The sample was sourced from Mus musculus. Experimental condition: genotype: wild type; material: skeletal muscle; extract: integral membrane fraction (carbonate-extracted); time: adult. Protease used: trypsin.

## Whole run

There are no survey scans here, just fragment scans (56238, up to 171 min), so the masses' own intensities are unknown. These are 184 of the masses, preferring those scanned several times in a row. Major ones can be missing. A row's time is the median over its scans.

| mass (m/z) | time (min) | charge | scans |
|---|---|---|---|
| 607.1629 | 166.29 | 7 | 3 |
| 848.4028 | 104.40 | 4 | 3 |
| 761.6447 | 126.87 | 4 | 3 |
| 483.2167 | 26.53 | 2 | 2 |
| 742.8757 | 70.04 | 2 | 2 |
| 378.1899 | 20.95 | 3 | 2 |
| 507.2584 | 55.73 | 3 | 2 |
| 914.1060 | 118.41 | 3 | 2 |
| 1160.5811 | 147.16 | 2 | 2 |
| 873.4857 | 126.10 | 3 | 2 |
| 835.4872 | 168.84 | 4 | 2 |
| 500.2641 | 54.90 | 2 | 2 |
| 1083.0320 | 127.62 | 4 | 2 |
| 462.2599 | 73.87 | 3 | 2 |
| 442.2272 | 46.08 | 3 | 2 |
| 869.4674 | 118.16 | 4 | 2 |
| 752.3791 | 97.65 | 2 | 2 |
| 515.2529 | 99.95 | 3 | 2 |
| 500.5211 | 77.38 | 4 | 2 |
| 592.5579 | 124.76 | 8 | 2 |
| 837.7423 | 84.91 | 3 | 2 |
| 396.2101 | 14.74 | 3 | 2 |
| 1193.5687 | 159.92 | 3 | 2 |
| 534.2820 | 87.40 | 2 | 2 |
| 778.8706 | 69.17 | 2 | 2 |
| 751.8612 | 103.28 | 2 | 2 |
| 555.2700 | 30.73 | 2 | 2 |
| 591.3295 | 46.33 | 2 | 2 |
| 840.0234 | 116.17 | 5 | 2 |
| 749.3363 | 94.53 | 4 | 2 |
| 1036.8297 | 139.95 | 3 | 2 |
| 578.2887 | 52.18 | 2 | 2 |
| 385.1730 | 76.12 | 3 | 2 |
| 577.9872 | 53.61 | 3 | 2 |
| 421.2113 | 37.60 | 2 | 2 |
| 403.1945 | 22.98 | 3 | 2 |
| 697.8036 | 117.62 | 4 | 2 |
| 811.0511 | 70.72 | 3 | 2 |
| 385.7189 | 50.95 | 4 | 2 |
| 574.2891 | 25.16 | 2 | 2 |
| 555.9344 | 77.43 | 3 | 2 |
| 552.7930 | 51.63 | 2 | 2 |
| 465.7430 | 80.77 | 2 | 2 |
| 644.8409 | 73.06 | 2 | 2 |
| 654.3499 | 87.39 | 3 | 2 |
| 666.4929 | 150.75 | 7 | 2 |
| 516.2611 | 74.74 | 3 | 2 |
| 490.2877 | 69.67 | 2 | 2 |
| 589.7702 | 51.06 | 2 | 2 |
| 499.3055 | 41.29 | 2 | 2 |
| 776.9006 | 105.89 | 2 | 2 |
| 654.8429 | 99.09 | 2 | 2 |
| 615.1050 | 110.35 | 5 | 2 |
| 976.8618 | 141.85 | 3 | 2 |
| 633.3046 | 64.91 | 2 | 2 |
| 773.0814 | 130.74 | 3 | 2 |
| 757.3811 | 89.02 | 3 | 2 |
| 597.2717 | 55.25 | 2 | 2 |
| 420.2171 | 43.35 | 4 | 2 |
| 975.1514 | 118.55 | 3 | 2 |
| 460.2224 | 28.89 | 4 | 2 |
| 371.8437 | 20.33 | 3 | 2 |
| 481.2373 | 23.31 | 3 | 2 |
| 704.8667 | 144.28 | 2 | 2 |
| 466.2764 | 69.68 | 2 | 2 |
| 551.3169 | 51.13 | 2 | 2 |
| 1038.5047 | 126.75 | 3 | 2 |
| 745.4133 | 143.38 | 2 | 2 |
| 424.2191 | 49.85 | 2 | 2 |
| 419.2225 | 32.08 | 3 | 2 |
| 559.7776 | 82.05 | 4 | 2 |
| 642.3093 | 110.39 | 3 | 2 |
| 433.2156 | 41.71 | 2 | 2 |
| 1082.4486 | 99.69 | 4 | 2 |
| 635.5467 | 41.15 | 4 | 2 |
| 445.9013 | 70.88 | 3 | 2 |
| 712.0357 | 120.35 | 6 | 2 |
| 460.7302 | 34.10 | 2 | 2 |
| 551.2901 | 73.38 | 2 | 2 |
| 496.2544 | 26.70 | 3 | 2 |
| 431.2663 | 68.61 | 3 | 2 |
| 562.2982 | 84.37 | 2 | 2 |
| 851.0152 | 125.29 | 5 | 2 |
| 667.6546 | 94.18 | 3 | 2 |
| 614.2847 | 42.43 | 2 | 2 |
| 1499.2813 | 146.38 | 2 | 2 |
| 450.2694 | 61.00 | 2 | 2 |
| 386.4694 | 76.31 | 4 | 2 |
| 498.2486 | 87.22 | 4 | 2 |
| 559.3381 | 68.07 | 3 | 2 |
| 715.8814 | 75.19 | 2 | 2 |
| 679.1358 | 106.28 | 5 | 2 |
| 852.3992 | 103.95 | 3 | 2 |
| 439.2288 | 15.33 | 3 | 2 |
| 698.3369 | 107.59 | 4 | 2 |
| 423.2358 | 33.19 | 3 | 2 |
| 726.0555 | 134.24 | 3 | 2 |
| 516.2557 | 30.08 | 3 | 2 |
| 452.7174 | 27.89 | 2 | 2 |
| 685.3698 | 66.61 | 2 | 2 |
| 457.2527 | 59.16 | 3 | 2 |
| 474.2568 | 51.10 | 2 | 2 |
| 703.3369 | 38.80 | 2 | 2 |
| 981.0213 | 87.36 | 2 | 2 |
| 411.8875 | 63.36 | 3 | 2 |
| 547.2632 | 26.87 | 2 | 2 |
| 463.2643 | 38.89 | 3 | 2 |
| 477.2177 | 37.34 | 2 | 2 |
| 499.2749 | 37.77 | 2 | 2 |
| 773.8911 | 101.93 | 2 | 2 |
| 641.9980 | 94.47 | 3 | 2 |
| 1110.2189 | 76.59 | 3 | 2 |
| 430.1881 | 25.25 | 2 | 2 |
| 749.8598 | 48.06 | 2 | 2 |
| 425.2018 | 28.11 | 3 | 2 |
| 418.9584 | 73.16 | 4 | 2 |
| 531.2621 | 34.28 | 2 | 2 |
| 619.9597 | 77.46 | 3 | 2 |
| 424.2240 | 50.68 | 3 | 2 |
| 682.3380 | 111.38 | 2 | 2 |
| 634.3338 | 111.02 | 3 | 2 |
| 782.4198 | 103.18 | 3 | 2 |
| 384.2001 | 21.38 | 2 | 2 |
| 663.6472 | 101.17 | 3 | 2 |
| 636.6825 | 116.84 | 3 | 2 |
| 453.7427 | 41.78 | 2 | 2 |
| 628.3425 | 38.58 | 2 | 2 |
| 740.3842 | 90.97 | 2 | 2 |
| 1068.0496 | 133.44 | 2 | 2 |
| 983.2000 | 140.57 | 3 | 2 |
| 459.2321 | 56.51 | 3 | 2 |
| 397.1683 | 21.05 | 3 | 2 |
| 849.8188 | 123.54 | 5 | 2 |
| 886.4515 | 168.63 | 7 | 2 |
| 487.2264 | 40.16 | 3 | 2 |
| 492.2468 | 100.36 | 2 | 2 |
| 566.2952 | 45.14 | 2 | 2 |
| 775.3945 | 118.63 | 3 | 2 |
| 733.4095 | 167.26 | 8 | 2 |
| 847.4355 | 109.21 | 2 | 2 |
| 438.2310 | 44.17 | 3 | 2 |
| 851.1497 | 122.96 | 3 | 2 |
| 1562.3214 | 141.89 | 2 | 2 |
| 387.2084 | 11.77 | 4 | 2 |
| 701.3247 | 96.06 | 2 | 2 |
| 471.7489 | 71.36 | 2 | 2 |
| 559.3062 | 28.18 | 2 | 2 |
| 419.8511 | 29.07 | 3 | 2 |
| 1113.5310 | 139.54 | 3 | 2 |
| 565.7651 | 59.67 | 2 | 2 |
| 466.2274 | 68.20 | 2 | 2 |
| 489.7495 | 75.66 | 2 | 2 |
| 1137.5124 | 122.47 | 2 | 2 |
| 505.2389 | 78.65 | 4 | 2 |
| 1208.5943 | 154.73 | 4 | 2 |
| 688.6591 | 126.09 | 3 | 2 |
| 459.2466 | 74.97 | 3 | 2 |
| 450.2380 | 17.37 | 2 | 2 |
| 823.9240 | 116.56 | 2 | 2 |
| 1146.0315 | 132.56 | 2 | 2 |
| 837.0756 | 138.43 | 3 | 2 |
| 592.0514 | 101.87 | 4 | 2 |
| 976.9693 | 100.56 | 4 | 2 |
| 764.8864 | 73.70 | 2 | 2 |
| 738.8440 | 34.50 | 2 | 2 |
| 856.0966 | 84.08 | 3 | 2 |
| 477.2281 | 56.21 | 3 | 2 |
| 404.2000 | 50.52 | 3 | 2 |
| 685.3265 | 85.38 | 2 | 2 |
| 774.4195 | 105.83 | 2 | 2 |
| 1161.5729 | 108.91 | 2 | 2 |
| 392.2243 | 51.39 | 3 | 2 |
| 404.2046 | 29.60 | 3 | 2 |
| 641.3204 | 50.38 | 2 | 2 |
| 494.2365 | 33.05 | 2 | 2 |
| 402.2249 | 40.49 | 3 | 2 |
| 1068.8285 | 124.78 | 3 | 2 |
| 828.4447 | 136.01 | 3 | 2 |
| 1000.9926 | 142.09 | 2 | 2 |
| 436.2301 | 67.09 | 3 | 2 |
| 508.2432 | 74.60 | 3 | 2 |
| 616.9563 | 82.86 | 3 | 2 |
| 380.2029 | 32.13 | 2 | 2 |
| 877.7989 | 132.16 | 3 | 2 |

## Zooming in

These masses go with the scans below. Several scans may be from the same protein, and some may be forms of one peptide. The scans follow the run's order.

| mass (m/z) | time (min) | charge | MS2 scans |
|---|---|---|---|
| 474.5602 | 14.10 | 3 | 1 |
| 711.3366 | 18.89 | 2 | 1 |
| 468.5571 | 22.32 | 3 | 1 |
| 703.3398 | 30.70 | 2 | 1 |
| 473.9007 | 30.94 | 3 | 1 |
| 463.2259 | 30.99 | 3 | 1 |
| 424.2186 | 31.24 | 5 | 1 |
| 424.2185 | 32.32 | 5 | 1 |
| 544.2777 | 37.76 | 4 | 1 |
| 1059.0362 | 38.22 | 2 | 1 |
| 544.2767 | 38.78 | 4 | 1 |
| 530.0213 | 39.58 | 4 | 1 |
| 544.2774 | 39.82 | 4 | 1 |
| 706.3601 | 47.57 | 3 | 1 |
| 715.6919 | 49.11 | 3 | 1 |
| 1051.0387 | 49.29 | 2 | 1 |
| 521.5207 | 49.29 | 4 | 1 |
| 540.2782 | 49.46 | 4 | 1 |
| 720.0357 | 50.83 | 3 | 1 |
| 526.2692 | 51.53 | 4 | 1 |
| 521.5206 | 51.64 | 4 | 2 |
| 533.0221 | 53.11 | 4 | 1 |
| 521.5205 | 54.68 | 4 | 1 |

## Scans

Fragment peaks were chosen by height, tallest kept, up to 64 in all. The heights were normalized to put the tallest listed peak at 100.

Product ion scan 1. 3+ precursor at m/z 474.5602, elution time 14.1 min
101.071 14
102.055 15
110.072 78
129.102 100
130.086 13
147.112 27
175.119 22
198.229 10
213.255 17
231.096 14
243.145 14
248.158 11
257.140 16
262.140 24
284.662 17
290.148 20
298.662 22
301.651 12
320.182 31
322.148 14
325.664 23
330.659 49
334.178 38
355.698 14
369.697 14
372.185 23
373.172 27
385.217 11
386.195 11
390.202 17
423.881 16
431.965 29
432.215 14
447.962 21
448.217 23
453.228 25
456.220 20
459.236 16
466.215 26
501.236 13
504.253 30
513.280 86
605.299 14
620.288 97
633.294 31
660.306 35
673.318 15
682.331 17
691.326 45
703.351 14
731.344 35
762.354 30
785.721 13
Peaks accounted for: 147.112 -> y1 +K | 262.140 -> y2 +D | 390.202 -> y3 +Q | 620.288 -> y5 +TE | 691.326 -> y6 +A | 762.354 -> y7 +A | 385.217 -> b3 +IRD | 513.280 -> b4 +Q | 257.140 -> b4(2+) | 660.306 -> b5 +M[+15.9949] | 330.659 -> b5(2+) | 731.344 -> b6 +A | 129.102 -> y1-18 | 130.086 -> y1-17 | 372.185 -> y3-18 | 373.172 -> y3-17 | 501.236 -> y4-18 | 673.318 -> y6-18 | 322.148 -> b5-17(2+) | 703.351 -> a6 | 453.228 -> p-64(3+) | 231.096 -> internal TE | 101.071 -> imm(Q) | 102.055 -> imm(E)
Likeliest peptide: IRDQM[+15.9949]AATEQDK
Certainty: near certain

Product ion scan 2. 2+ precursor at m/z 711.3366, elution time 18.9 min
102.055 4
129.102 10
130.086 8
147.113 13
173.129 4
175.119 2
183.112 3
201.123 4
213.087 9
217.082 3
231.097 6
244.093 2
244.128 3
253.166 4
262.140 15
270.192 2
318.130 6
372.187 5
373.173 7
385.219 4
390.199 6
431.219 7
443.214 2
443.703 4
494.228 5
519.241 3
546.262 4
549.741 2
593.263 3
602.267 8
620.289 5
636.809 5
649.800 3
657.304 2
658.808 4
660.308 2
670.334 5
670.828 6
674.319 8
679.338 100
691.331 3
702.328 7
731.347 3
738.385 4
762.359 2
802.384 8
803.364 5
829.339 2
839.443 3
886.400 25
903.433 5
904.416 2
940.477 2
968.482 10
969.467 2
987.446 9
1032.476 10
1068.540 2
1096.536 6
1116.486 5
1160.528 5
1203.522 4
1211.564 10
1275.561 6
Same neutral mass as scan 1, at another charge, but 5 min later. Shared peaks include scan 1's b5, b6, y1, y2, y3, y5, y6 and y7.
Peaks accounted for: 147.113 -> y1 +K | 262.140 -> y2 +D | 390.199 -> y3 +Q | 519.241 -> y4 +E | 620.289 -> y5 +T | 691.331 -> y6 +A | 762.359 -> y7 +A | 270.192 -> b2 +IR | 385.219 -> b3 +D | 660.308 -> b5 +QM[+15.9949] | 731.347 -> b6 +A | 802.384 -> b7 +A | 903.433 -> b8 +T | 1032.476 -> b9 +E | 1160.528 -> b10 +Q | 1275.561 -> b11 +D | 129.102 -> y1-18 | 130.086 -> y1-17 | 244.128 -> y2-18 | 372.187 -> y3-18 | 373.173 -> y3-17 | 602.267 -> y5-18 | 253.166 -> b2-17 | 738.385 -> b7-64 | 886.400 -> b8-17 | 443.214 -> b8-18(2+) | 443.703 -> b8-17(2+) | 968.482 -> b9-64 | 1096.536 -> b10-64 | 1211.564 -> b11-64 | 679.338 -> p-64(2+) | 702.328 -> p-18(2+) | 102.055 -> imm(E)
Likeliest peptide: IRDQM[+15.9949]AATEQDK
Certainty: near certain

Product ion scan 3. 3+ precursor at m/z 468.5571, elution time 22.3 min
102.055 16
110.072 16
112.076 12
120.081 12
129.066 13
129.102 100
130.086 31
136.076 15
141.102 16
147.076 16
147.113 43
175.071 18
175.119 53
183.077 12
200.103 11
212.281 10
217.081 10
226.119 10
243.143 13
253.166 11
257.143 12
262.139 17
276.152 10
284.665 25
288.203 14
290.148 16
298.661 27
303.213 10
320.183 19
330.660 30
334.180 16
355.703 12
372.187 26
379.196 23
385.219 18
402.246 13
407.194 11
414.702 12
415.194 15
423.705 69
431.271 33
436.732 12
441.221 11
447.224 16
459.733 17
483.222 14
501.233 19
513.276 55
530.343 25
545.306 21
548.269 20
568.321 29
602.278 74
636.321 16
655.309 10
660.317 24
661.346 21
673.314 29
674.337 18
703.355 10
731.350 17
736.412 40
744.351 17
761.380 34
Against scan 2, this peptide measures about 18.01 Da lighter. The peaks in common include scan 2's b3, b5, b6 and y1. Shifted by that mass: that scan's y3 to 372.187, y4 to 501.233, y5 to 602.278, y6 to 673.314, y7 to 744.351.
Peaks accounted for: 147.113 -> y1 +K | 372.187 -> y3 +QD[-18.0106] | 501.233 -> y4 +E | 602.278 -> y5 +T | 673.314 -> y6 +A | 744.351 -> y7 +A | 385.219 -> b3 +IRD | 513.276 -> b4 +Q | 257.143 -> b4(2+) | 660.317 -> b5 +M[+15.9949] | 330.660 -> b5(2+) | 731.350 -> b6 +A | 129.102 -> y1-18 | 130.086 -> y1-17 | 226.119 -> y2-18 | 483.222 -> y4-18 | 655.309 -> y6-18 | 253.166 -> b2-17 | 703.355 -> a6 | 447.224 -> p-64(3+) | 102.055 -> imm(E)
Likeliest peptide: IRDQM[+15.9949]AATEQD[-18.0106]K
Certainty: likely
Also possible: IRDQM[+15.9949]AATE[-18.0106]QDK, long shot

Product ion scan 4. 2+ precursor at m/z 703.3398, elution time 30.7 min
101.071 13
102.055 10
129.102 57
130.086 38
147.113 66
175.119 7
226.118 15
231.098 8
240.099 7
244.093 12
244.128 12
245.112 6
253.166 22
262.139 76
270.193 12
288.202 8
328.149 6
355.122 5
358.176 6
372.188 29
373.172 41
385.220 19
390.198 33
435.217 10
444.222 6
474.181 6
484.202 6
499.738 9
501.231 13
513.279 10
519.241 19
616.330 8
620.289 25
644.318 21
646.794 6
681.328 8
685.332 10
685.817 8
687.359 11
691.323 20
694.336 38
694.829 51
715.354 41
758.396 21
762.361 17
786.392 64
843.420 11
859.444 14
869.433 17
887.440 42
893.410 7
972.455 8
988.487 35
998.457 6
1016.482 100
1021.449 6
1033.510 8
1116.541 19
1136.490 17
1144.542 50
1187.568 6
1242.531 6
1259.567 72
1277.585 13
Relative to scan 2, this peptide measures about 15.99 Da lighter. Recurring here: that scan's b3, y1, y2, y3, y4, y5, y6 and y7. Moved by the same mass: that scan's b5 to 644.318, b6 to 715.354, b7 to 786.392, b8 to 887.440, b9 to 1016.482.
Peaks accounted for: 147.113 -> y1 +K | 262.139 -> y2 +D | 390.198 -> y3 +Q | 519.241 -> y4 +E | 620.289 -> y5 +T | 691.323 -> y6 +A | 762.361 -> y7 +A | 893.410 -> y8 +M | 1136.490 -> y10 +DQ | 646.794 -> y11(2+) +R | 270.193 -> b2 +IR | 385.220 -> b3 +D | 513.279 -> b4 +Q | 644.318 -> b5 +M | 715.354 -> b6 +A | 786.392 -> b7 +A | 887.440 -> b8 +T | 444.222 -> b8(2+) | 1016.482 -> b9 +E | 1144.542 -> b10 +Q | 1259.567 -> b11 +D | 129.102 -> y1-18 | 130.086 -> y1-17 | 244.128 -> y2-18 | 245.112 -> y2-17 | 372.188 -> y3-18 | 373.172 -> y3-17 | 501.231 -> y4-18 | 253.166 -> b2-17 | 869.433 -> b8-18 | 435.217 -> b8-18(2+) | 499.738 -> b9-18(2+) | 1242.531 -> b11-17 | 687.359 -> a6 | 758.396 -> a7 | 859.444 -> a8 | 988.487 -> a9 | 1116.541 -> a10 | 694.336 -> p-18(2+) | 694.829 -> p-17(2+) | 231.098 -> internal TE | 244.093 -> internal DQ | 474.181 -> internal TEQD | 101.071 -> imm(Q) | 102.055 -> imm(E)
Likeliest peptide: IRDQMAATEQDK
Certainty: near certain

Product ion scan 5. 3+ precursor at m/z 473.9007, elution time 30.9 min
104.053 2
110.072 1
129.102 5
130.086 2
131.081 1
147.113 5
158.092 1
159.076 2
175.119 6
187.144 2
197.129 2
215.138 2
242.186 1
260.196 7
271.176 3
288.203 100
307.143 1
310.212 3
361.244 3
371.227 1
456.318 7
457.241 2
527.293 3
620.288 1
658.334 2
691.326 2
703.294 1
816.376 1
Peaks accounted for: no ion series assigned
Likeliest peptide: none found

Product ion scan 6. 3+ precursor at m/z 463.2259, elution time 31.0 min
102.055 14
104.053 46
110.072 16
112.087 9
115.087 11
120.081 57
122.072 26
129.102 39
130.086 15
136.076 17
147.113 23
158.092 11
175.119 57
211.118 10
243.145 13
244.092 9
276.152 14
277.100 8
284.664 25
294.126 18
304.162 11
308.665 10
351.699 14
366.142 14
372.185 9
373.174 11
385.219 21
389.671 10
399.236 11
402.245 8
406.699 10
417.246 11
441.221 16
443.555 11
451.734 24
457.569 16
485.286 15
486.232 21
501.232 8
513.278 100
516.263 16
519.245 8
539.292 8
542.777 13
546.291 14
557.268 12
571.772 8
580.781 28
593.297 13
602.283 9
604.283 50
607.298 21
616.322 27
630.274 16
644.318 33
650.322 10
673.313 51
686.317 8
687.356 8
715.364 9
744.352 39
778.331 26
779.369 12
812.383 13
Against scan 4, the neutral mass is about 18.01 Da lighter. The peaks in common include scan 4's b3, b4, b5, y1 and y4. Moved by the same mass: scan 4's y5 to 602.283, y6 to 673.313, y7 to 744.352.
Peaks accounted for: 147.113 -> y1 +K | 519.245 -> y4 +EQD | 602.283 -> y5 +T[-18.0106] | 673.313 -> y6 +A | 744.352 -> y7 +A | 385.219 -> b3 +IRD | 513.278 -> b4 +Q | 644.318 -> b5 +M | 129.102 -> y1-18 | 130.086 -> y1-17 | 372.185 -> y3-18 | 373.174 -> y3-17 | 501.232 -> y4-18 | 485.286 -> a4 | 616.322 -> a5 | 102.055 -> imm(E) | 104.053 -> imm(M) | 112.087 -> imm(R-17)
Likeliest peptide: IRDQMAAT[-18.0106]EQDK
Certainty: likely
Also possible: IRDQMAATE[-18.0106]QDK, long shot; IRDQMAATEQD[-18.0106]K, long shot

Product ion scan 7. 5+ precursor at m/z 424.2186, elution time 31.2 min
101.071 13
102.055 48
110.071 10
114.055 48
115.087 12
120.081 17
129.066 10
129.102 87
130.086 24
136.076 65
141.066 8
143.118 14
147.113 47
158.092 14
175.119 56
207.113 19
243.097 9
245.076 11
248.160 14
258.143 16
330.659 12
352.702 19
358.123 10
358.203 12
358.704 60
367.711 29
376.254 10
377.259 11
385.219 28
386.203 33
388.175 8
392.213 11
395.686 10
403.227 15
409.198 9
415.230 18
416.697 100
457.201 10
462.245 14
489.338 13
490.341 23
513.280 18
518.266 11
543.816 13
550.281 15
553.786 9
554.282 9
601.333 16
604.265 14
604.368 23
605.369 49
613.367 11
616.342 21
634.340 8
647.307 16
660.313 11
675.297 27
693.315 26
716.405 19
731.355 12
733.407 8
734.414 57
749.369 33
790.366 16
Compared with scan 1, the neutral mass is about 695.40 Da heavier. Recurring here: that scan's b3, b4, b5, b5(2+), b6 and y1.
Peaks accounted for: 147.113 -> y1 +K | 403.227 -> y3 +QQ | 613.367 -> y5 +PL | 385.219 -> b3 +IRD | 513.280 -> b4 +Q | 660.313 -> b5 +M[+15.9949] | 330.659 -> b5(2+) | 731.355 -> b6 +A | 129.102 -> y1-18 | 130.086 -> y1-17 | 258.143 -> y2-17 | 386.203 -> y3-17 | 693.315 -> b12-18(2+) | 101.071 -> imm(Q) | 102.055 -> imm(E)
Likeliest peptide: IRDQM[+15.9949]AATEQDKTPLQQK
Certainty: very likely

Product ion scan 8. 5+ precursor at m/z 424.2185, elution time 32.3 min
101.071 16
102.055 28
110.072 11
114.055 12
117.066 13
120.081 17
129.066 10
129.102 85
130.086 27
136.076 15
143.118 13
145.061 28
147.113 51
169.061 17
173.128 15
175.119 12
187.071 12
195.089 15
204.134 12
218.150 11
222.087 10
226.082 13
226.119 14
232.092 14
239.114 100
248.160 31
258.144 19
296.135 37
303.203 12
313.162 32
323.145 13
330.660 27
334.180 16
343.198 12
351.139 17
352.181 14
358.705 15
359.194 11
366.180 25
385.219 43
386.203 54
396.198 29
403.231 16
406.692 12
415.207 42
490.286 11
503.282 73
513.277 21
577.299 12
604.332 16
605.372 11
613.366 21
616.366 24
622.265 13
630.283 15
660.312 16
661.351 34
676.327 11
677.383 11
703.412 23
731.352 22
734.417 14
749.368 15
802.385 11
The same precursor as scan 7. Shared peaks include that scan's b3, b4, b5, b5(2+), b6, y1, y3 and y5.
Peaks accounted for: 147.113 -> y1 +K | 403.231 -> y3 +QQ | 613.366 -> y5 +PL | 385.219 -> b3 +IRD | 513.277 -> b4 +Q | 660.312 -> b5 +M[+15.9949] | 330.660 -> b5(2+) | 731.352 -> b6 +A | 366.180 -> b6(2+) | 802.385 -> b7 +A | 129.102 -> y1-18 | 130.086 -> y1-17 | 258.144 -> y2-17 | 386.203 -> y3-17 | 101.071 -> imm(Q) | 102.055 -> imm(E)
Likeliest peptide: IRDQM[+15.9949]AATEQDKTPLQQK
Certainty: very likely

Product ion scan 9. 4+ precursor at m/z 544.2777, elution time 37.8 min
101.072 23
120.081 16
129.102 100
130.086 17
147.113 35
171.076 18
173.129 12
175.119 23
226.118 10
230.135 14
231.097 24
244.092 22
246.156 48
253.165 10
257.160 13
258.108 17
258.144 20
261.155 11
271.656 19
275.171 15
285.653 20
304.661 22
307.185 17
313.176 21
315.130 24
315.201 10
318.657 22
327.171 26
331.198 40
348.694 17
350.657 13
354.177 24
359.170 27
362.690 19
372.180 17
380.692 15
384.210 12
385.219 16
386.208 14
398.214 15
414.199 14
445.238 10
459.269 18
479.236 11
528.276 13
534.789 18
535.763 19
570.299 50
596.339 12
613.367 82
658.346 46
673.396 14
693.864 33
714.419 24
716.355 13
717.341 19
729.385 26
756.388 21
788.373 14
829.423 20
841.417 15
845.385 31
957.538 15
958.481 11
Peaks accounted for: 147.113 -> y1 +K | 275.171 -> y2 +Q | 613.367 -> y5 +PLQ | 307.185 -> y5(2+) | 714.419 -> y6 +T | 957.538 -> y8 +DK | 658.346 -> y11(2+) +TEQ | 693.864 -> y12(2+) +A | 729.385 -> y13(2+) +A | 570.299 -> b4 | 285.653 -> b4(2+) | 717.341 -> b5 +M[+15.9949] | 359.170 -> b5(2+) | 788.373 -> b6 +A | 129.102 -> y1-18 | 130.086 -> y1-17 | 257.160 -> y2-18 | 258.144 -> y2-17 | 385.219 -> y3-18 | 386.208 -> y3-17 | 596.339 -> y5-17 | 534.789 -> y9-17(2+) | 350.657 -> b5-17(2+) | 528.276 -> p-64(4+) | 101.072 -> imm(Q)
Likeliest peptide: [+57.0215]-IRDQM[+15.9949]AATEQDKTPLQQK
Certainty: toss-up
Also possible: IRD[+57.0215]QM[+15.9949]AATEQDKTPLQQK, long shot

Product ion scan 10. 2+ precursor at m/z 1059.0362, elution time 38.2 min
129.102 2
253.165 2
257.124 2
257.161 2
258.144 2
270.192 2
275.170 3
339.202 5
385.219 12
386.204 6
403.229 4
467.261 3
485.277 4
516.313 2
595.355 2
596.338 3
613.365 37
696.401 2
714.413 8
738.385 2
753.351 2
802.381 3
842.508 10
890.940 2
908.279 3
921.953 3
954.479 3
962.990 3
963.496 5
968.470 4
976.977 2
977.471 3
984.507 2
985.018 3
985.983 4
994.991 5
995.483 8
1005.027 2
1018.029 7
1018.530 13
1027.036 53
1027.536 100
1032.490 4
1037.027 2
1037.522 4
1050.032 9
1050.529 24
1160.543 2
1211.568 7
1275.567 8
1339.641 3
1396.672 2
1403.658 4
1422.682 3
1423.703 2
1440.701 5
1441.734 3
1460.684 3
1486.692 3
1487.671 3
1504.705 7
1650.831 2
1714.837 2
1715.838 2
Same neutral mass as scan 7, in a different charge state, but 7 min later. The peaks in common include scan 7's b3, y3 and y5.
Peaks accounted for: 275.170 -> y2 +QK | 403.229 -> y3 +Q | 516.313 -> y4 +L | 613.365 -> y5 +P | 714.413 -> y6 +T | 842.508 -> y7 +K | 270.192 -> b2 +IR | 385.219 -> b3 +D | 802.381 -> b7 | 1160.543 -> b10 +TEQ | 1275.567 -> b11 +D | 1403.658 -> b12 +K | 1504.705 -> b13 +T | 1714.837 -> b15 +PL | 921.953 -> b16(2+) +Q | 985.983 -> b17(2+) +Q | 129.102 -> y1-18 | 257.161 -> y2-18 | 258.144 -> y2-17 | 386.204 -> y3-17 | 596.338 -> y5-17 | 696.401 -> y6-18 | 1715.838 -> y15-17 | 253.165 -> b2-17 | 738.385 -> b7-64 | 1211.568 -> b11-64 | 1440.701 -> b13-64 | 1486.692 -> b13-18 | 1487.671 -> b13-17 | 1650.831 -> b15-64 | 976.977 -> b17-18(2+) | 977.471 -> b17-17(2+) | 1027.036 -> p-64(2+) | 1050.032 -> p-18(2+) | 1050.529 -> p-17(2+) | 339.202 -> internal PLQ | 467.261 -> internal PLQQ | 1027.536 -> p-64(2+)+i
Likeliest peptide: IRDQM[+15.9949]AATEQDKTPLQQK
Certainty: near certain

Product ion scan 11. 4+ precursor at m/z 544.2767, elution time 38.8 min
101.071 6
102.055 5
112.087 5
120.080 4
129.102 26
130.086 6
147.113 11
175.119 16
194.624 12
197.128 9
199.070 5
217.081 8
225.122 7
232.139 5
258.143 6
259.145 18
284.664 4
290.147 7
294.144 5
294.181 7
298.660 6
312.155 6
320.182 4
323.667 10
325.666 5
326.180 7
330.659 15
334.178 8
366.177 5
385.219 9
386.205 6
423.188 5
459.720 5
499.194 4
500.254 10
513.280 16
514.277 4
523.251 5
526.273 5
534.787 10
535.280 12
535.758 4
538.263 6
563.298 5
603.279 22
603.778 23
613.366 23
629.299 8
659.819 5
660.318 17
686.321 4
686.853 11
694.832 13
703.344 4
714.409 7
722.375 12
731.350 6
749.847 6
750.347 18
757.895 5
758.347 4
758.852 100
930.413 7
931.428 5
Peaks accounted for: 147.113 -> y1 +K | 613.366 -> y5 | 714.409 -> y6 +T | 686.853 -> y11(2+) | 722.375 -> y12(2+) +A | 757.895 -> y13(2+) +A | 385.219 -> b3 +IRD | 513.280 -> b4 +Q | 660.318 -> b5 +M[+15.9949] | 330.659 -> b5(2+) | 731.350 -> b6 +A | 366.177 -> b6(2+) | 129.102 -> y1-18 | 130.086 -> y1-17 | 258.143 -> y2-17 | 386.205 -> y3-17 | 563.298 -> y9-17(2+) | 101.071 -> imm(Q) | 102.055 -> imm(E) | 112.087 -> imm(R-17)
Likeliest peptide: IRDQM[+15.9949]AATEQDK[+57.0215]TPLQQK
Certainty: long shot
Also possible: IRDQM[+15.9949]AATE[+57.0215]QDKTPLQQK, long shot; IRDQM[+15.9949]AATEQD[+57.0215]KTPLQQK, long shot

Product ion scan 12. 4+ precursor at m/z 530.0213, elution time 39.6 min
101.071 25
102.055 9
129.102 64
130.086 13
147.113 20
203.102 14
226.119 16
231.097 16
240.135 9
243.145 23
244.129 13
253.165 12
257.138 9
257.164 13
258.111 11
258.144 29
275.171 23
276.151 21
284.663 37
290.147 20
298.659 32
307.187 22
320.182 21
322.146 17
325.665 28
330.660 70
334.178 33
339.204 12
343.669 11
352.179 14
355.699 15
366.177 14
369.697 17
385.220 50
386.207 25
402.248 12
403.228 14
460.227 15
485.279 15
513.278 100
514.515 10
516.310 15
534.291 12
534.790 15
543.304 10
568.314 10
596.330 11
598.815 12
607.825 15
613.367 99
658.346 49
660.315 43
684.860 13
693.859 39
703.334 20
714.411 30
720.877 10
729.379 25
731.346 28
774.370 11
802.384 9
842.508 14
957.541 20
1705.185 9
Same neutral mass as scan 8, at another charge, but 7 min later. The peaks in common include that scan's b5, b5(2+), b6, b6(2+), b7, y1, y3 and y5.
Peaks accounted for: 147.113 -> y1 +K | 275.171 -> y2 +Q | 403.228 -> y3 +Q | 516.310 -> y4 +L | 613.367 -> y5 +P | 307.187 -> y5(2+) | 714.411 -> y6 +T | 842.508 -> y7 +K | 957.541 -> y8 +D | 543.304 -> y9(2+) +Q | 607.825 -> y10(2+) +E | 658.346 -> y11(2+) +T | 693.859 -> y12(2+) +A | 729.379 -> y13(2+) +A | 385.220 -> b3 +IRD | 513.278 -> b4 +Q | 257.138 -> b4(2+) | 660.315 -> b5 +M[+15.9949] | 330.660 -> b5(2+) | 731.346 -> b6 +A | 366.177 -> b6(2+) | 802.384 -> b7 +A | 129.102 -> y1-18 | 130.086 -> y1-17 | 258.144 -> y2-17 | 386.207 -> y3-17 | 596.330 -> y5-17 | 534.291 -> y9-18(2+) | 534.790 -> y9-17(2+) | 598.815 -> y10-18(2+) | 684.860 -> y12-18(2+) | 720.877 -> y13-17(2+) | 253.165 -> b2-17 | 322.146 -> b5-17(2+) | 485.279 -> a4 | 203.102 -> internal TE-28 | 231.097 -> internal TE | 244.129 -> internal DK | 258.111 -> internal EQ | 339.204 -> internal PLQ | 101.071 -> imm(Q) | 102.055 -> imm(E)
Likeliest peptide: IRDQM[+15.9949]AATEQDKTPLQQK
Certainty: near certain

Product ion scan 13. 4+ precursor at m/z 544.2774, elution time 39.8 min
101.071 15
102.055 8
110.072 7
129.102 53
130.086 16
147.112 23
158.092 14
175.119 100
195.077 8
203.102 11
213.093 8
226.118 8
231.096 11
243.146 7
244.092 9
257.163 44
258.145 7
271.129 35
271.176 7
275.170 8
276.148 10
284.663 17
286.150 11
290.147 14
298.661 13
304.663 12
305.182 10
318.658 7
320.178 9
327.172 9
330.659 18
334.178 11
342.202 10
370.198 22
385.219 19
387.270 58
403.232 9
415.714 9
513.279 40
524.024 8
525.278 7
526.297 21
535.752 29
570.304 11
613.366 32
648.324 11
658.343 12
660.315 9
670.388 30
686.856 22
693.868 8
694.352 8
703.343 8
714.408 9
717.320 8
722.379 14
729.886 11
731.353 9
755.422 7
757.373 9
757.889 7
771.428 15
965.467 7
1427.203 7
Against scan 10, the neutral mass is about 57.02 Da heavier. Shared peaks include scan 10's b3, y2, y3, y5 and y6.
Peaks accounted for: 147.112 -> y1 +K | 275.170 -> y2 +Q | 403.232 -> y3 +Q | 613.366 -> y5 +PL | 714.408 -> y6 +T | 686.856 -> y11(2+) | 722.379 -> y12(2+) +A | 757.889 -> y13(2+) +A | 385.219 -> b3 +IRD | 513.279 -> b4 +Q | 660.315 -> b5 +M[+15.9949] | 330.659 -> b5(2+) | 731.353 -> b6 +A | 129.102 -> y1-18 | 130.086 -> y1-17 | 257.163 -> y2-18 | 258.145 -> y2-17 | 101.071 -> imm(Q) | 102.055 -> imm(E)
Likeliest peptide: IRDQM[+15.9949]AATEQDK[+57.0215]TPLQQK
Certainty: toss-up
Also possible: IRDQM[+15.9949]AATE[+57.0215]QDKTPLQQK, long shot; IRDQM[+15.9949]AATEQD[+57.0215]KTPLQQK, long shot

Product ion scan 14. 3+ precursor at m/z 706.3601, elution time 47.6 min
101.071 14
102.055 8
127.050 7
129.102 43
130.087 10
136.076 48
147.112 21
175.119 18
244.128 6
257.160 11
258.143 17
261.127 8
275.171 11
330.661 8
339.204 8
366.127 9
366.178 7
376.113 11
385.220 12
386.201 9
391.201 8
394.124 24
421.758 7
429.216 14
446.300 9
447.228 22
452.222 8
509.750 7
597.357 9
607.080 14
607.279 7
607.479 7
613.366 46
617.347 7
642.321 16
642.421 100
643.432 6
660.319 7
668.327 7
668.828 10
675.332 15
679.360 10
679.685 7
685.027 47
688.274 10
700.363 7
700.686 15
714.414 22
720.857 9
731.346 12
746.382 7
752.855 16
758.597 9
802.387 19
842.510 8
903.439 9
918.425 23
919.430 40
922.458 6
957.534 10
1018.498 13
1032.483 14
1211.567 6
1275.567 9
The same neutral mass as scan 10, at another charge, but 9 min later. The peaks in common include scan 10's b3, b7, b11, y2, y5, y6 and y7.
Peaks accounted for: 147.112 -> y1 +K | 275.171 -> y2 +Q | 613.366 -> y5 +PLQ | 714.414 -> y6 +T | 842.510 -> y7 +K | 421.758 -> y7(2+) | 957.534 -> y8 +D | 385.220 -> b3 +IRD | 660.319 -> b5 +QM[+15.9949] | 330.661 -> b5(2+) | 731.346 -> b6 +A | 366.178 -> b6(2+) | 802.387 -> b7 +A | 903.439 -> b8 +T | 452.222 -> b8(2+) | 1032.483 -> b9 +E | 1275.567 -> b11 +QD | 752.855 -> b13(2+) +KT | 129.102 -> y1-18 | 130.087 -> y1-17 | 257.160 -> y2-18 | 258.143 -> y2-17 | 386.201 -> y3-17 | 1211.567 -> b11-64 | 685.027 -> p-64(3+) | 700.363 -> p-18(3+) | 700.686 -> p-17(3+) | 244.128 -> internal AAT | 339.204 -> internal PLQ | 101.071 -> imm(Q) | 102.055 -> imm(E)
Likeliest peptide: IRDQM[+15.9949]AATEQDKTPLQQK
Certainty: near certain

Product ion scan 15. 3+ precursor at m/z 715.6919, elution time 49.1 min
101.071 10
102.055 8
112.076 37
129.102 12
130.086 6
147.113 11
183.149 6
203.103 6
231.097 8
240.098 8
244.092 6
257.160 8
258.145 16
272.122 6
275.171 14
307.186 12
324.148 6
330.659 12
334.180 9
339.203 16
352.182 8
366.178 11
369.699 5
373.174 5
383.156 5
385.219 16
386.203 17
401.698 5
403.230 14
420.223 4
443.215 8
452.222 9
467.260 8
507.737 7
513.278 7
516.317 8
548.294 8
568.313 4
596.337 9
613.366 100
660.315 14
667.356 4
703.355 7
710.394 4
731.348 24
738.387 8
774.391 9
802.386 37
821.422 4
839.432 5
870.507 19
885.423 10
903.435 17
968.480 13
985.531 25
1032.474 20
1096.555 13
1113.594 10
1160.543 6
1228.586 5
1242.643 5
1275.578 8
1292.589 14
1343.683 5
Compared with scan 14, the neutral mass is about 28.00 Da heavier. Recurring here: that scan's b6(2+), b7, b8, b8(2+), b9, y1, y2 and y5. Shifted by that mass: that scan's y7 to 870.507, y8 to 985.531.
Peaks accounted for: 147.113 -> y1 +K | 275.171 -> y2 +Q | 403.230 -> y3 +Q | 516.317 -> y4 +L | 613.366 -> y5 +P | 307.186 -> y5(2+) | 870.507 -> y7 +K[+27.9949]T | 985.531 -> y8 +D | 1113.594 -> y9 +Q | 1242.643 -> y10 +E | 1343.683 -> y11 +T | 385.219 -> b3 +IRD | 513.278 -> b4 +Q | 660.315 -> b5 +M[+15.9949] | 330.659 -> b5(2+) | 731.348 -> b6 +A | 366.178 -> b6(2+) | 802.386 -> b7 +A | 401.698 -> b7(2+) | 903.435 -> b8 +T | 452.222 -> b8(2+) | 1032.474 -> b9 +E | 1160.543 -> b10 +Q | 129.102 -> y1-18 | 130.086 -> y1-17 | 257.160 -> y2-18 | 258.145 -> y2-17 | 386.203 -> y3-17 | 596.337 -> y5-17 | 1096.555 -> y9-17 | 548.294 -> y9-18(2+) | 667.356 -> b6-64 | 738.387 -> b7-64 | 839.432 -> b8-64 | 885.423 -> b8-18 | 443.215 -> b8-18(2+) | 968.480 -> b9-64 | 507.737 -> b9-18(2+) | 703.355 -> a6 | 774.391 -> a7 | 203.103 -> internal TE-28 | 231.097 -> internal TE | 244.092 -> internal DQ | 272.122 -> internal DK[+27.9949] | 339.203 -> internal PLQ | 373.174 -> internal DK[+27.9949]T | 467.260 -> internal PLQQ | 101.071 -> imm(Q) | 102.055 -> imm(E)
Likeliest peptide: IRDQM[+15.9949]AATEQDK[+27.9949]TPLQQK
Certainty: very likely

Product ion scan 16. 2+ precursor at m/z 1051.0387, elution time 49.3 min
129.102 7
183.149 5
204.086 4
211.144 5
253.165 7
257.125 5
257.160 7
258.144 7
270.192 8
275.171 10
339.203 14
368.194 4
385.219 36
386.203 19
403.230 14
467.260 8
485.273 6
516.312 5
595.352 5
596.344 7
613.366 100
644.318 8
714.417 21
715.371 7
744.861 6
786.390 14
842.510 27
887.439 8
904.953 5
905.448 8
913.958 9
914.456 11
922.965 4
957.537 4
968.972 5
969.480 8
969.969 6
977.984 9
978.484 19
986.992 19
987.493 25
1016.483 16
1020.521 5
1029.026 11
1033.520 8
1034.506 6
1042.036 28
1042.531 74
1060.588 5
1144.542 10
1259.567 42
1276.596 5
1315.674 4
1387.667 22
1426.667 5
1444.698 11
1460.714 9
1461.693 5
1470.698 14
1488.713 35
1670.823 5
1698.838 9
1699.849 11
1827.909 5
Compared with scan 12, the neutral mass is about 15.99 Da lighter. Recurring here: that scan's b3, y2, y3, y4, y5, y6, y7 and y8. Moved by the same mass: scan 12's b5 to 644.318, b7 to 786.390.
Peaks accounted for: 275.171 -> y2 +QK | 403.230 -> y3 +Q | 516.312 -> y4 +L | 613.366 -> y5 +P | 714.417 -> y6 +T | 842.510 -> y7 +K | 957.537 -> y8 +D | 1315.674 -> y11 +TEQ | 270.192 -> b2 +IR | 385.219 -> b3 +D | 644.318 -> b5 +QM | 786.390 -> b7 +AA | 887.439 -> b8 +T | 1016.483 -> b9 +E | 1144.542 -> b10 +Q | 1259.567 -> b11 +D | 1387.667 -> b12 +K | 1488.713 -> b13 +T | 744.861 -> b13(2+) | 1698.838 -> b15 +PL | 913.958 -> b16(2+) +Q | 977.984 -> b17(2+) +Q | 129.102 -> y1-18 | 257.160 -> y2-18 | 258.144 -> y2-17 | 386.203 -> y3-17 | 596.344 -> y5-17 | 253.165 -> b2-17 | 368.194 -> b3-17 | 1470.698 -> b13-18 | 904.953 -> b16-18(2+) | 905.448 -> b16-17(2+) | 968.972 -> b17-18(2+) | 969.480 -> b17-17(2+) | 1460.714 -> a13 | 1042.036 -> p-18(2+) | 1042.531 -> p-17(2+) | 183.149 -> internal PL-28 | 211.144 -> internal PL | 257.125 -> internal QQ | 339.203 -> internal PLQ | 467.260 -> internal PLQQ | 914.456 -> b16(2+)+i | 978.484 -> b17(2+)+i | 1699.849 -> b15+i
Likeliest peptide: IRDQMAATEQDKTPLQQK
Certainty: near certain

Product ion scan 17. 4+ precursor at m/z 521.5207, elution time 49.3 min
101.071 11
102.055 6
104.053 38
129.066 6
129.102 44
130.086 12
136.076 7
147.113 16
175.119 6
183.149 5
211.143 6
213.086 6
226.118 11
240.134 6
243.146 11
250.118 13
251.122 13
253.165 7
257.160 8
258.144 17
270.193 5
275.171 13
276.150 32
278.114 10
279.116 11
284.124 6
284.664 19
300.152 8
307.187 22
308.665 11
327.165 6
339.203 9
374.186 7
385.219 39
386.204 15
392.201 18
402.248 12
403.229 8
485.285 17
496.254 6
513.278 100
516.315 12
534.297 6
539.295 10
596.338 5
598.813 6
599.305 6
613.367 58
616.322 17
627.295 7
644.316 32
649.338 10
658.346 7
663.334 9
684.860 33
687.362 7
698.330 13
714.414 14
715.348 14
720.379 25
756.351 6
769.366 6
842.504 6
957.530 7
Compared with scan 16, the neutral mass is about 18.01 Da lighter. Shared peaks include scan 16's b3, b5, y2, y3, y4, y5, y6 and y7.
Peaks accounted for: 147.113 -> y1 +K | 275.171 -> y2 +Q | 403.229 -> y3 +Q | 516.315 -> y4 +L | 613.367 -> y5 +P | 307.187 -> y5(2+) | 714.414 -> y6 +T | 842.504 -> y7 +K | 534.297 -> y9(2+) +QD[-18.0106] | 598.813 -> y10(2+) +E | 649.338 -> y11(2+) +T | 684.860 -> y12(2+) +A | 720.379 -> y13(2+) +A | 270.193 -> b2 +IR | 385.219 -> b3 +D | 513.278 -> b4 +Q | 644.316 -> b5 +M | 715.348 -> b6 +A | 129.102 -> y1-18 | 130.086 -> y1-17 | 257.160 -> y2-18 | 258.144 -> y2-17 | 386.204 -> y3-17 | 596.338 -> y5-17 | 253.165 -> b2-17 | 496.254 -> b4-17 | 627.295 -> b5-17 | 698.330 -> b6-17 | 769.366 -> b7-17 | 485.285 -> a4 | 616.322 -> a5 | 687.362 -> a6 | 183.149 -> internal PL-28 | 211.143 -> internal PL | 226.118 -> internal D[-18.0106]K | 327.165 -> internal D[-18.0106]KT | 339.203 -> internal PLQ | 101.071 -> imm(Q) | 102.055 -> imm(E) | 104.053 -> imm(M)
Likeliest peptide: IRDQMAATEQD[-18.0106]KTPLQQK
Certainty: toss-up
Also possible: IRDQMAATE[-18.0106]QDKTPLQQK, long shot; IRDQMAAT[-18.0106]EQDKTPLQQK, long shot

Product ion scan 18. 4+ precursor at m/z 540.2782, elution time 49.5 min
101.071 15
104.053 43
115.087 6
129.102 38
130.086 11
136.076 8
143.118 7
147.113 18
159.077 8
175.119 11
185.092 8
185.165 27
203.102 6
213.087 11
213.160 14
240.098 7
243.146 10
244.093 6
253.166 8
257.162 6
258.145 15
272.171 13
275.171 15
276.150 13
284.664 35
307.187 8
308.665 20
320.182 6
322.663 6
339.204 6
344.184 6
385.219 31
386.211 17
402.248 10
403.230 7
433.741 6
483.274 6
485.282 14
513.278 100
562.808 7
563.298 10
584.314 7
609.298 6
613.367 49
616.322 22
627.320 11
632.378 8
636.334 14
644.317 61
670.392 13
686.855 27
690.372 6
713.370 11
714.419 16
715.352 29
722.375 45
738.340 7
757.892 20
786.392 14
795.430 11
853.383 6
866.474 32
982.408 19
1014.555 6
Against scan 16, this peptide measures about 57.02 Da heavier. The peaks in common include that scan's b3, b5, b7, y2, y3, y5 and y6. Shifted by that mass: that scan's y8 to 1014.555.
Peaks accounted for: 147.113 -> y1 +K | 275.171 -> y2 +Q | 403.230 -> y3 +Q | 613.367 -> y5 +PL | 307.187 -> y5(2+) | 714.419 -> y6 +T | 1014.555 -> y8 +DK[+57.0215] | 636.334 -> y10(2+) +EQ | 686.855 -> y11(2+) +T | 722.375 -> y12(2+) +A | 757.892 -> y13(2+) +A | 385.219 -> b3 +IRD | 513.278 -> b4 +Q | 644.317 -> b5 +M | 322.663 -> b5(2+) | 715.352 -> b6 +A | 786.392 -> b7 +A | 129.102 -> y1-18 | 130.086 -> y1-17 | 257.162 -> y2-18 | 258.145 -> y2-17 | 562.808 -> y9-18(2+) | 563.298 -> y9-17(2+) | 713.370 -> y12-18(2+) | 253.166 -> b2-17 | 485.282 -> a4 | 616.322 -> a5 | 244.093 -> internal DQ | 339.204 -> internal PLQ | 101.071 -> imm(Q) | 104.053 -> imm(M)
Likeliest peptide: IRDQMAATEQDK[+57.0215]TPLQQK
Certainty: toss-up
Also possible: IRDQMAATEQD[+57.0215]KTPLQQK, long shot

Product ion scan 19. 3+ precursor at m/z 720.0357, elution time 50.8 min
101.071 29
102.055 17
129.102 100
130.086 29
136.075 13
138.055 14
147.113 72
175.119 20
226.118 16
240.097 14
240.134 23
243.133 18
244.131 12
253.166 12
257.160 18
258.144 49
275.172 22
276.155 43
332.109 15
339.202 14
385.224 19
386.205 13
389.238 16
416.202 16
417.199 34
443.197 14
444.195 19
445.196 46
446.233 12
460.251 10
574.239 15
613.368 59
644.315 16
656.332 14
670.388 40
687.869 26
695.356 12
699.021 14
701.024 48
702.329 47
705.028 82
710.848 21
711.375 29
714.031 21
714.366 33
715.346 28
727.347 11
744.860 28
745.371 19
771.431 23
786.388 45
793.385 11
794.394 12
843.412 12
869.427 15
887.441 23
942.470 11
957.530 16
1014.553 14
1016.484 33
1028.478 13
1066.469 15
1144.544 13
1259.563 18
Peaks accounted for: no ion series assigned
Likeliest peptide: none found

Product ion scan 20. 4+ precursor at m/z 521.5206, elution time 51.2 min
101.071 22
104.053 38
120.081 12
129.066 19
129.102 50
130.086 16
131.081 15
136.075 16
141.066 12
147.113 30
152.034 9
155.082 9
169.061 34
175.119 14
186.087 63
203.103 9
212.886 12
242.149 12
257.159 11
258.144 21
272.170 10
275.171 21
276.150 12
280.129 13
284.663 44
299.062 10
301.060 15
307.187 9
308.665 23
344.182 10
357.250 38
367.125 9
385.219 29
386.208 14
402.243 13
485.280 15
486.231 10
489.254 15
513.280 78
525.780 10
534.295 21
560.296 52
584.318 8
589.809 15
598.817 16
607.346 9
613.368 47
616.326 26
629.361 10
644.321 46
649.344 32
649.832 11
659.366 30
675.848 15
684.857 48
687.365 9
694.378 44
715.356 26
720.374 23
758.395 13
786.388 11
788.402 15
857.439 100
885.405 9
Compared with scan 16, the neutral mass is about 18.01 Da lighter. Shared peaks include scan 16's b3, b5, b7, y2 and y5.
Peaks accounted for: 147.113 -> y1 +K | 275.171 -> y2 +Q | 613.368 -> y5 +PLQ | 307.187 -> y5(2+) | 534.295 -> y9(2+) | 598.817 -> y10(2+) +E | 649.344 -> y11(2+) +T | 684.857 -> y12(2+) +A | 720.374 -> y13(2+) +A | 385.219 -> b3 +IRD | 513.280 -> b4 +Q | 644.321 -> b5 +M | 715.356 -> b6 +A | 786.388 -> b7 +A | 129.102 -> y1-18 | 130.086 -> y1-17 | 257.159 -> y2-18 | 258.144 -> y2-17 | 386.208 -> y3-17 | 525.780 -> y9-17(2+) | 589.809 -> y10-18(2+) | 675.848 -> y12-18(2+) | 485.280 -> a4 | 616.326 -> a5 | 687.365 -> a6 | 758.395 -> a7 | 101.071 -> imm(Q) | 104.053 -> imm(M)
Likeliest peptide: IRDQMAATEQD[-18.0106]KTPLQQK
Certainty: toss-up
Also possible: IRDQMAATEQDKT[-18.0106]PLQQK, long shot

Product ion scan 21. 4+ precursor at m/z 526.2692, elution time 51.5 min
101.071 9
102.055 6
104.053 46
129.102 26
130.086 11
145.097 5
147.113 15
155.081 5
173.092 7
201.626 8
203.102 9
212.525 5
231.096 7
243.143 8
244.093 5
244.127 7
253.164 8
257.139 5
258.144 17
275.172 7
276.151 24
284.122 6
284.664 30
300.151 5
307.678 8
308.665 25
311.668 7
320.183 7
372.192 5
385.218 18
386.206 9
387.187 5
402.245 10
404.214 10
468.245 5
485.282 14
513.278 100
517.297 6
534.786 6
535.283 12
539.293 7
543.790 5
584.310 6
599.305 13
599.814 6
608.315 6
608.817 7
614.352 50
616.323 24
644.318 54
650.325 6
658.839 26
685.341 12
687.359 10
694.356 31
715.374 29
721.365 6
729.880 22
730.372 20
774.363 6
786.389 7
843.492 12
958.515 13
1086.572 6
Compared with scan 16, this peptide measures about 0.98 Da heavier. Recurring here: that scan's b3, b5 and b7. Shifted by that mass: that scan's y2 to 276.151, y3 to 404.214, y4 to 517.297, y5 to 614.352, y7 to 843.492.
Peaks accounted for: 147.113 -> y1 +K | 276.151 -> y2 +Q[+0.9840] | 404.214 -> y3 +Q | 517.297 -> y4 +L | 614.352 -> y5 +P | 307.678 -> y5(2+) | 843.492 -> y7 +KT | 958.515 -> y8 +D | 320.183 -> y8(3+) | 1086.572 -> y9 +Q | 543.790 -> y9(2+) | 608.315 -> y10(2+) +E | 658.839 -> y11(2+) +T | 694.356 -> y12(2+) +A | 729.880 -> y13(2+) +A | 385.218 -> b3 +IRD | 513.278 -> b4 +Q | 257.139 -> b4(2+) | 644.318 -> b5 +M | 786.389 -> b7 +AA | 129.102 -> y1-18 | 130.086 -> y1-17 | 258.144 -> y2-18 | 386.206 -> y3-18 | 387.187 -> y3-17 | 534.786 -> y9-18(2+) | 535.283 -> y9-17(2+) | 599.305 -> y10-18(2+) | 650.325 -> y11-17(2+) | 721.365 -> y13-17(2+) | 253.164 -> b2-17 | 685.341 -> b12-18(2+) | 485.282 -> a4 | 616.323 -> a5 | 145.097 -> internal AT-28 | 155.081 -> internal AT-18 | 173.092 -> internal AT | 203.102 -> internal TE-28 | 231.096 -> internal TE | 244.093 -> internal DQ | 244.127 -> internal DK | 468.245 -> internal PLQQ[+0.9840] | 101.071 -> imm(Q) | 102.055 -> imm(E) | 104.053 -> imm(M) | 608.817 -> y10(2+)+i
Likeliest peptide: IRDQMAATEQDKTPLQQ[+0.9840]K
Certainty: toss-up
Also possible: IRDQMAATEQDKTPLQ[+0.9840]QK, toss-up

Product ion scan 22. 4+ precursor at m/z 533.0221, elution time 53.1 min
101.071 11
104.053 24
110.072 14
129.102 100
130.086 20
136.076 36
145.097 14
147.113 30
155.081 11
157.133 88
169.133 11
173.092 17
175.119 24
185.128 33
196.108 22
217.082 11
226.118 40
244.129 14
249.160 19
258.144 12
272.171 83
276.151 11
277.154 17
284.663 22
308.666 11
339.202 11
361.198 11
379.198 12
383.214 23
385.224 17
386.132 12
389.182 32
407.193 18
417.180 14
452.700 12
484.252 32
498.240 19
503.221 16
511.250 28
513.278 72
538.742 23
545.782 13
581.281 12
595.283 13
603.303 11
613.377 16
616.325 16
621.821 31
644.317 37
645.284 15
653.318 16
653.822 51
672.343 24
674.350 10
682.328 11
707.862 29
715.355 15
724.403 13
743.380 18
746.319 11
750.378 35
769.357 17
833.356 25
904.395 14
Peaks accounted for: 147.113 -> y1 +K | 621.821 -> y10(2+) | 672.343 -> y11(2+) +T | 707.862 -> y12(2+) +A | 743.380 -> y13(2+) +A | 513.278 -> b4 | 644.317 -> b5 +M | 715.355 -> b6 +A | 129.102 -> y1-18 | 130.086 -> y1-17 | 258.144 -> y2-17 | 724.403 -> y6-18 | 616.325 -> a5 | 226.118 -> internal AAT-18 | 244.129 -> internal AAT | 339.202 -> internal PLQ | 101.071 -> imm(Q) | 104.053 -> imm(M)
Likeliest peptide: IRDQMAATEQDKT[+27.9949]PLQQK
Certainty: long shot

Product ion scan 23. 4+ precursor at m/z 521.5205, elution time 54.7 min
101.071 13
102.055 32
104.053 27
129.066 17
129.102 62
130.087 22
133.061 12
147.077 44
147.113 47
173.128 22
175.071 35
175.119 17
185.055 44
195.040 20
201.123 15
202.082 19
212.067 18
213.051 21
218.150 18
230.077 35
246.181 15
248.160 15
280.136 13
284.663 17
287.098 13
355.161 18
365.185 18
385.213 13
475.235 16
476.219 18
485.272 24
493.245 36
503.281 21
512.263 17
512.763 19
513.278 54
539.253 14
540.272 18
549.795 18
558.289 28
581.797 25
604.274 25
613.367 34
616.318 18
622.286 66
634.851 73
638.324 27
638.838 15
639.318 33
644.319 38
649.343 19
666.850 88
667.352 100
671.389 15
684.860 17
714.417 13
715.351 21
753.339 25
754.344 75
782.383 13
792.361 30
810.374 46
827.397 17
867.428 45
Peaks accounted for: 147.113 -> y1 +K | 613.367 -> y5 | 714.417 -> y6 +T | 649.343 -> y11(2+) | 684.860 -> y12(2+) +A | 513.278 -> b4 | 644.319 -> b5 +M | 715.351 -> b6 +A | 129.102 -> y1-18 | 130.087 -> y1-17 | 101.071 -> imm(Q) | 102.055 -> imm(E) | 104.053 -> imm(M)
Likeliest peptide: IRDQMAATEQD[-18.0106]KTPLQQK
Certainty: long shot
Also possible: IRDQMAAT[-18.0106]EQDKTPLQQK, long shot; IRDQMAATE[-18.0106]QDKTPLQQK, long shot

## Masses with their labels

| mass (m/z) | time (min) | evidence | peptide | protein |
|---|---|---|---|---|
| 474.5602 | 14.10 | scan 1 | IRDQM[+15.9949]AATEQDK | Atp2a1 |
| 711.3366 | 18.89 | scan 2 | IRDQM[+15.9949]AATEQDK | Atp2a1 |
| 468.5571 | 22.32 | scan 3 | IRDQM[+15.9949]AATEQD[-18.0106]K (site uncertain) | Atp2a1 |
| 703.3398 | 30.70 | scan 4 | IRDQMAATEQDK | Atp2a1 |
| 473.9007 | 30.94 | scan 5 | unassigned | - |
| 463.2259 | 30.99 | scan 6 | IRDQMAAT[-18.0106]EQDK (site uncertain) | Atp2a1 |
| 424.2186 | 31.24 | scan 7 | IRDQM[+15.9949]AATEQDKTPLQQK | Atp2a1 |
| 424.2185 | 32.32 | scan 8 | IRDQM[+15.9949]AATEQDKTPLQQK | Atp2a1 |
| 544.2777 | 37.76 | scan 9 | [+57.0215]-IRDQM[+15.9949]AATEQDKTPLQQK (only a guess) | Atp2a1, if the peptide is right |
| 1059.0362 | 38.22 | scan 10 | IRDQM[+15.9949]AATEQDKTPLQQK | Atp2a1 |
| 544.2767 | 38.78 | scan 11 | IRDQM[+15.9949]AATEQDK[+57.0215]TPLQQK (only a guess) | Atp2a1, if the peptide is right |
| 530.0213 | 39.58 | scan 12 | IRDQM[+15.9949]AATEQDKTPLQQK | Atp2a1 |
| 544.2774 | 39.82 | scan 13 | IRDQM[+15.9949]AATEQDK[+57.0215]TPLQQK (uncertain) | Atp2a1, if the peptide is right |
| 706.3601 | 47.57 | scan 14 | IRDQM[+15.9949]AATEQDKTPLQQK | Atp2a1 |
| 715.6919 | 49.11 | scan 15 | IRDQM[+15.9949]AATEQDK[+27.9949]TPLQQK | Atp2a1 |
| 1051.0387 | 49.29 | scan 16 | IRDQMAATEQDKTPLQQK | Atp2a1 |
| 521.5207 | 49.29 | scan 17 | IRDQMAATEQD[-18.0106]KTPLQQK (site uncertain) | Atp2a1 |
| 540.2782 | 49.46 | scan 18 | IRDQMAATEQDK[+57.0215]TPLQQK (uncertain) | Atp2a1, if the peptide is right |
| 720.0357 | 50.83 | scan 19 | unassigned | - |
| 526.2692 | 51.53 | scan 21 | IRDQMAATEQDKTPLQQ[+0.9840]K (site uncertain) | Atp2a1 |
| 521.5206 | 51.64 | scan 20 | IRDQMAATEQD[-18.0106]KTPLQQK (site uncertain) | Atp2a1 |
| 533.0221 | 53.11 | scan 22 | IRDQMAATEQDKT[+27.9949]PLQQK (only a guess) | Atp2a1, if the peptide is right |
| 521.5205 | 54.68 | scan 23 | IRDQMAATEQD[-18.0106]KTPLQQK (only a guess) | Atp2a1, if the peptide is right |

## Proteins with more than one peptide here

- Scans 1, 2, 3, 4, 6, 7, 8, 10, 12, 14, 15, 16, 17, 20 and 21: 2 peptides of Sarcoplasmic/endoplasmic reticulum calcium ATPase 1 (Atp2a1, Q8R429). These scans cover residues 235-252 of its 994 residues. Scans 9, 11, 13, 18, 22 and 23 may belong here too.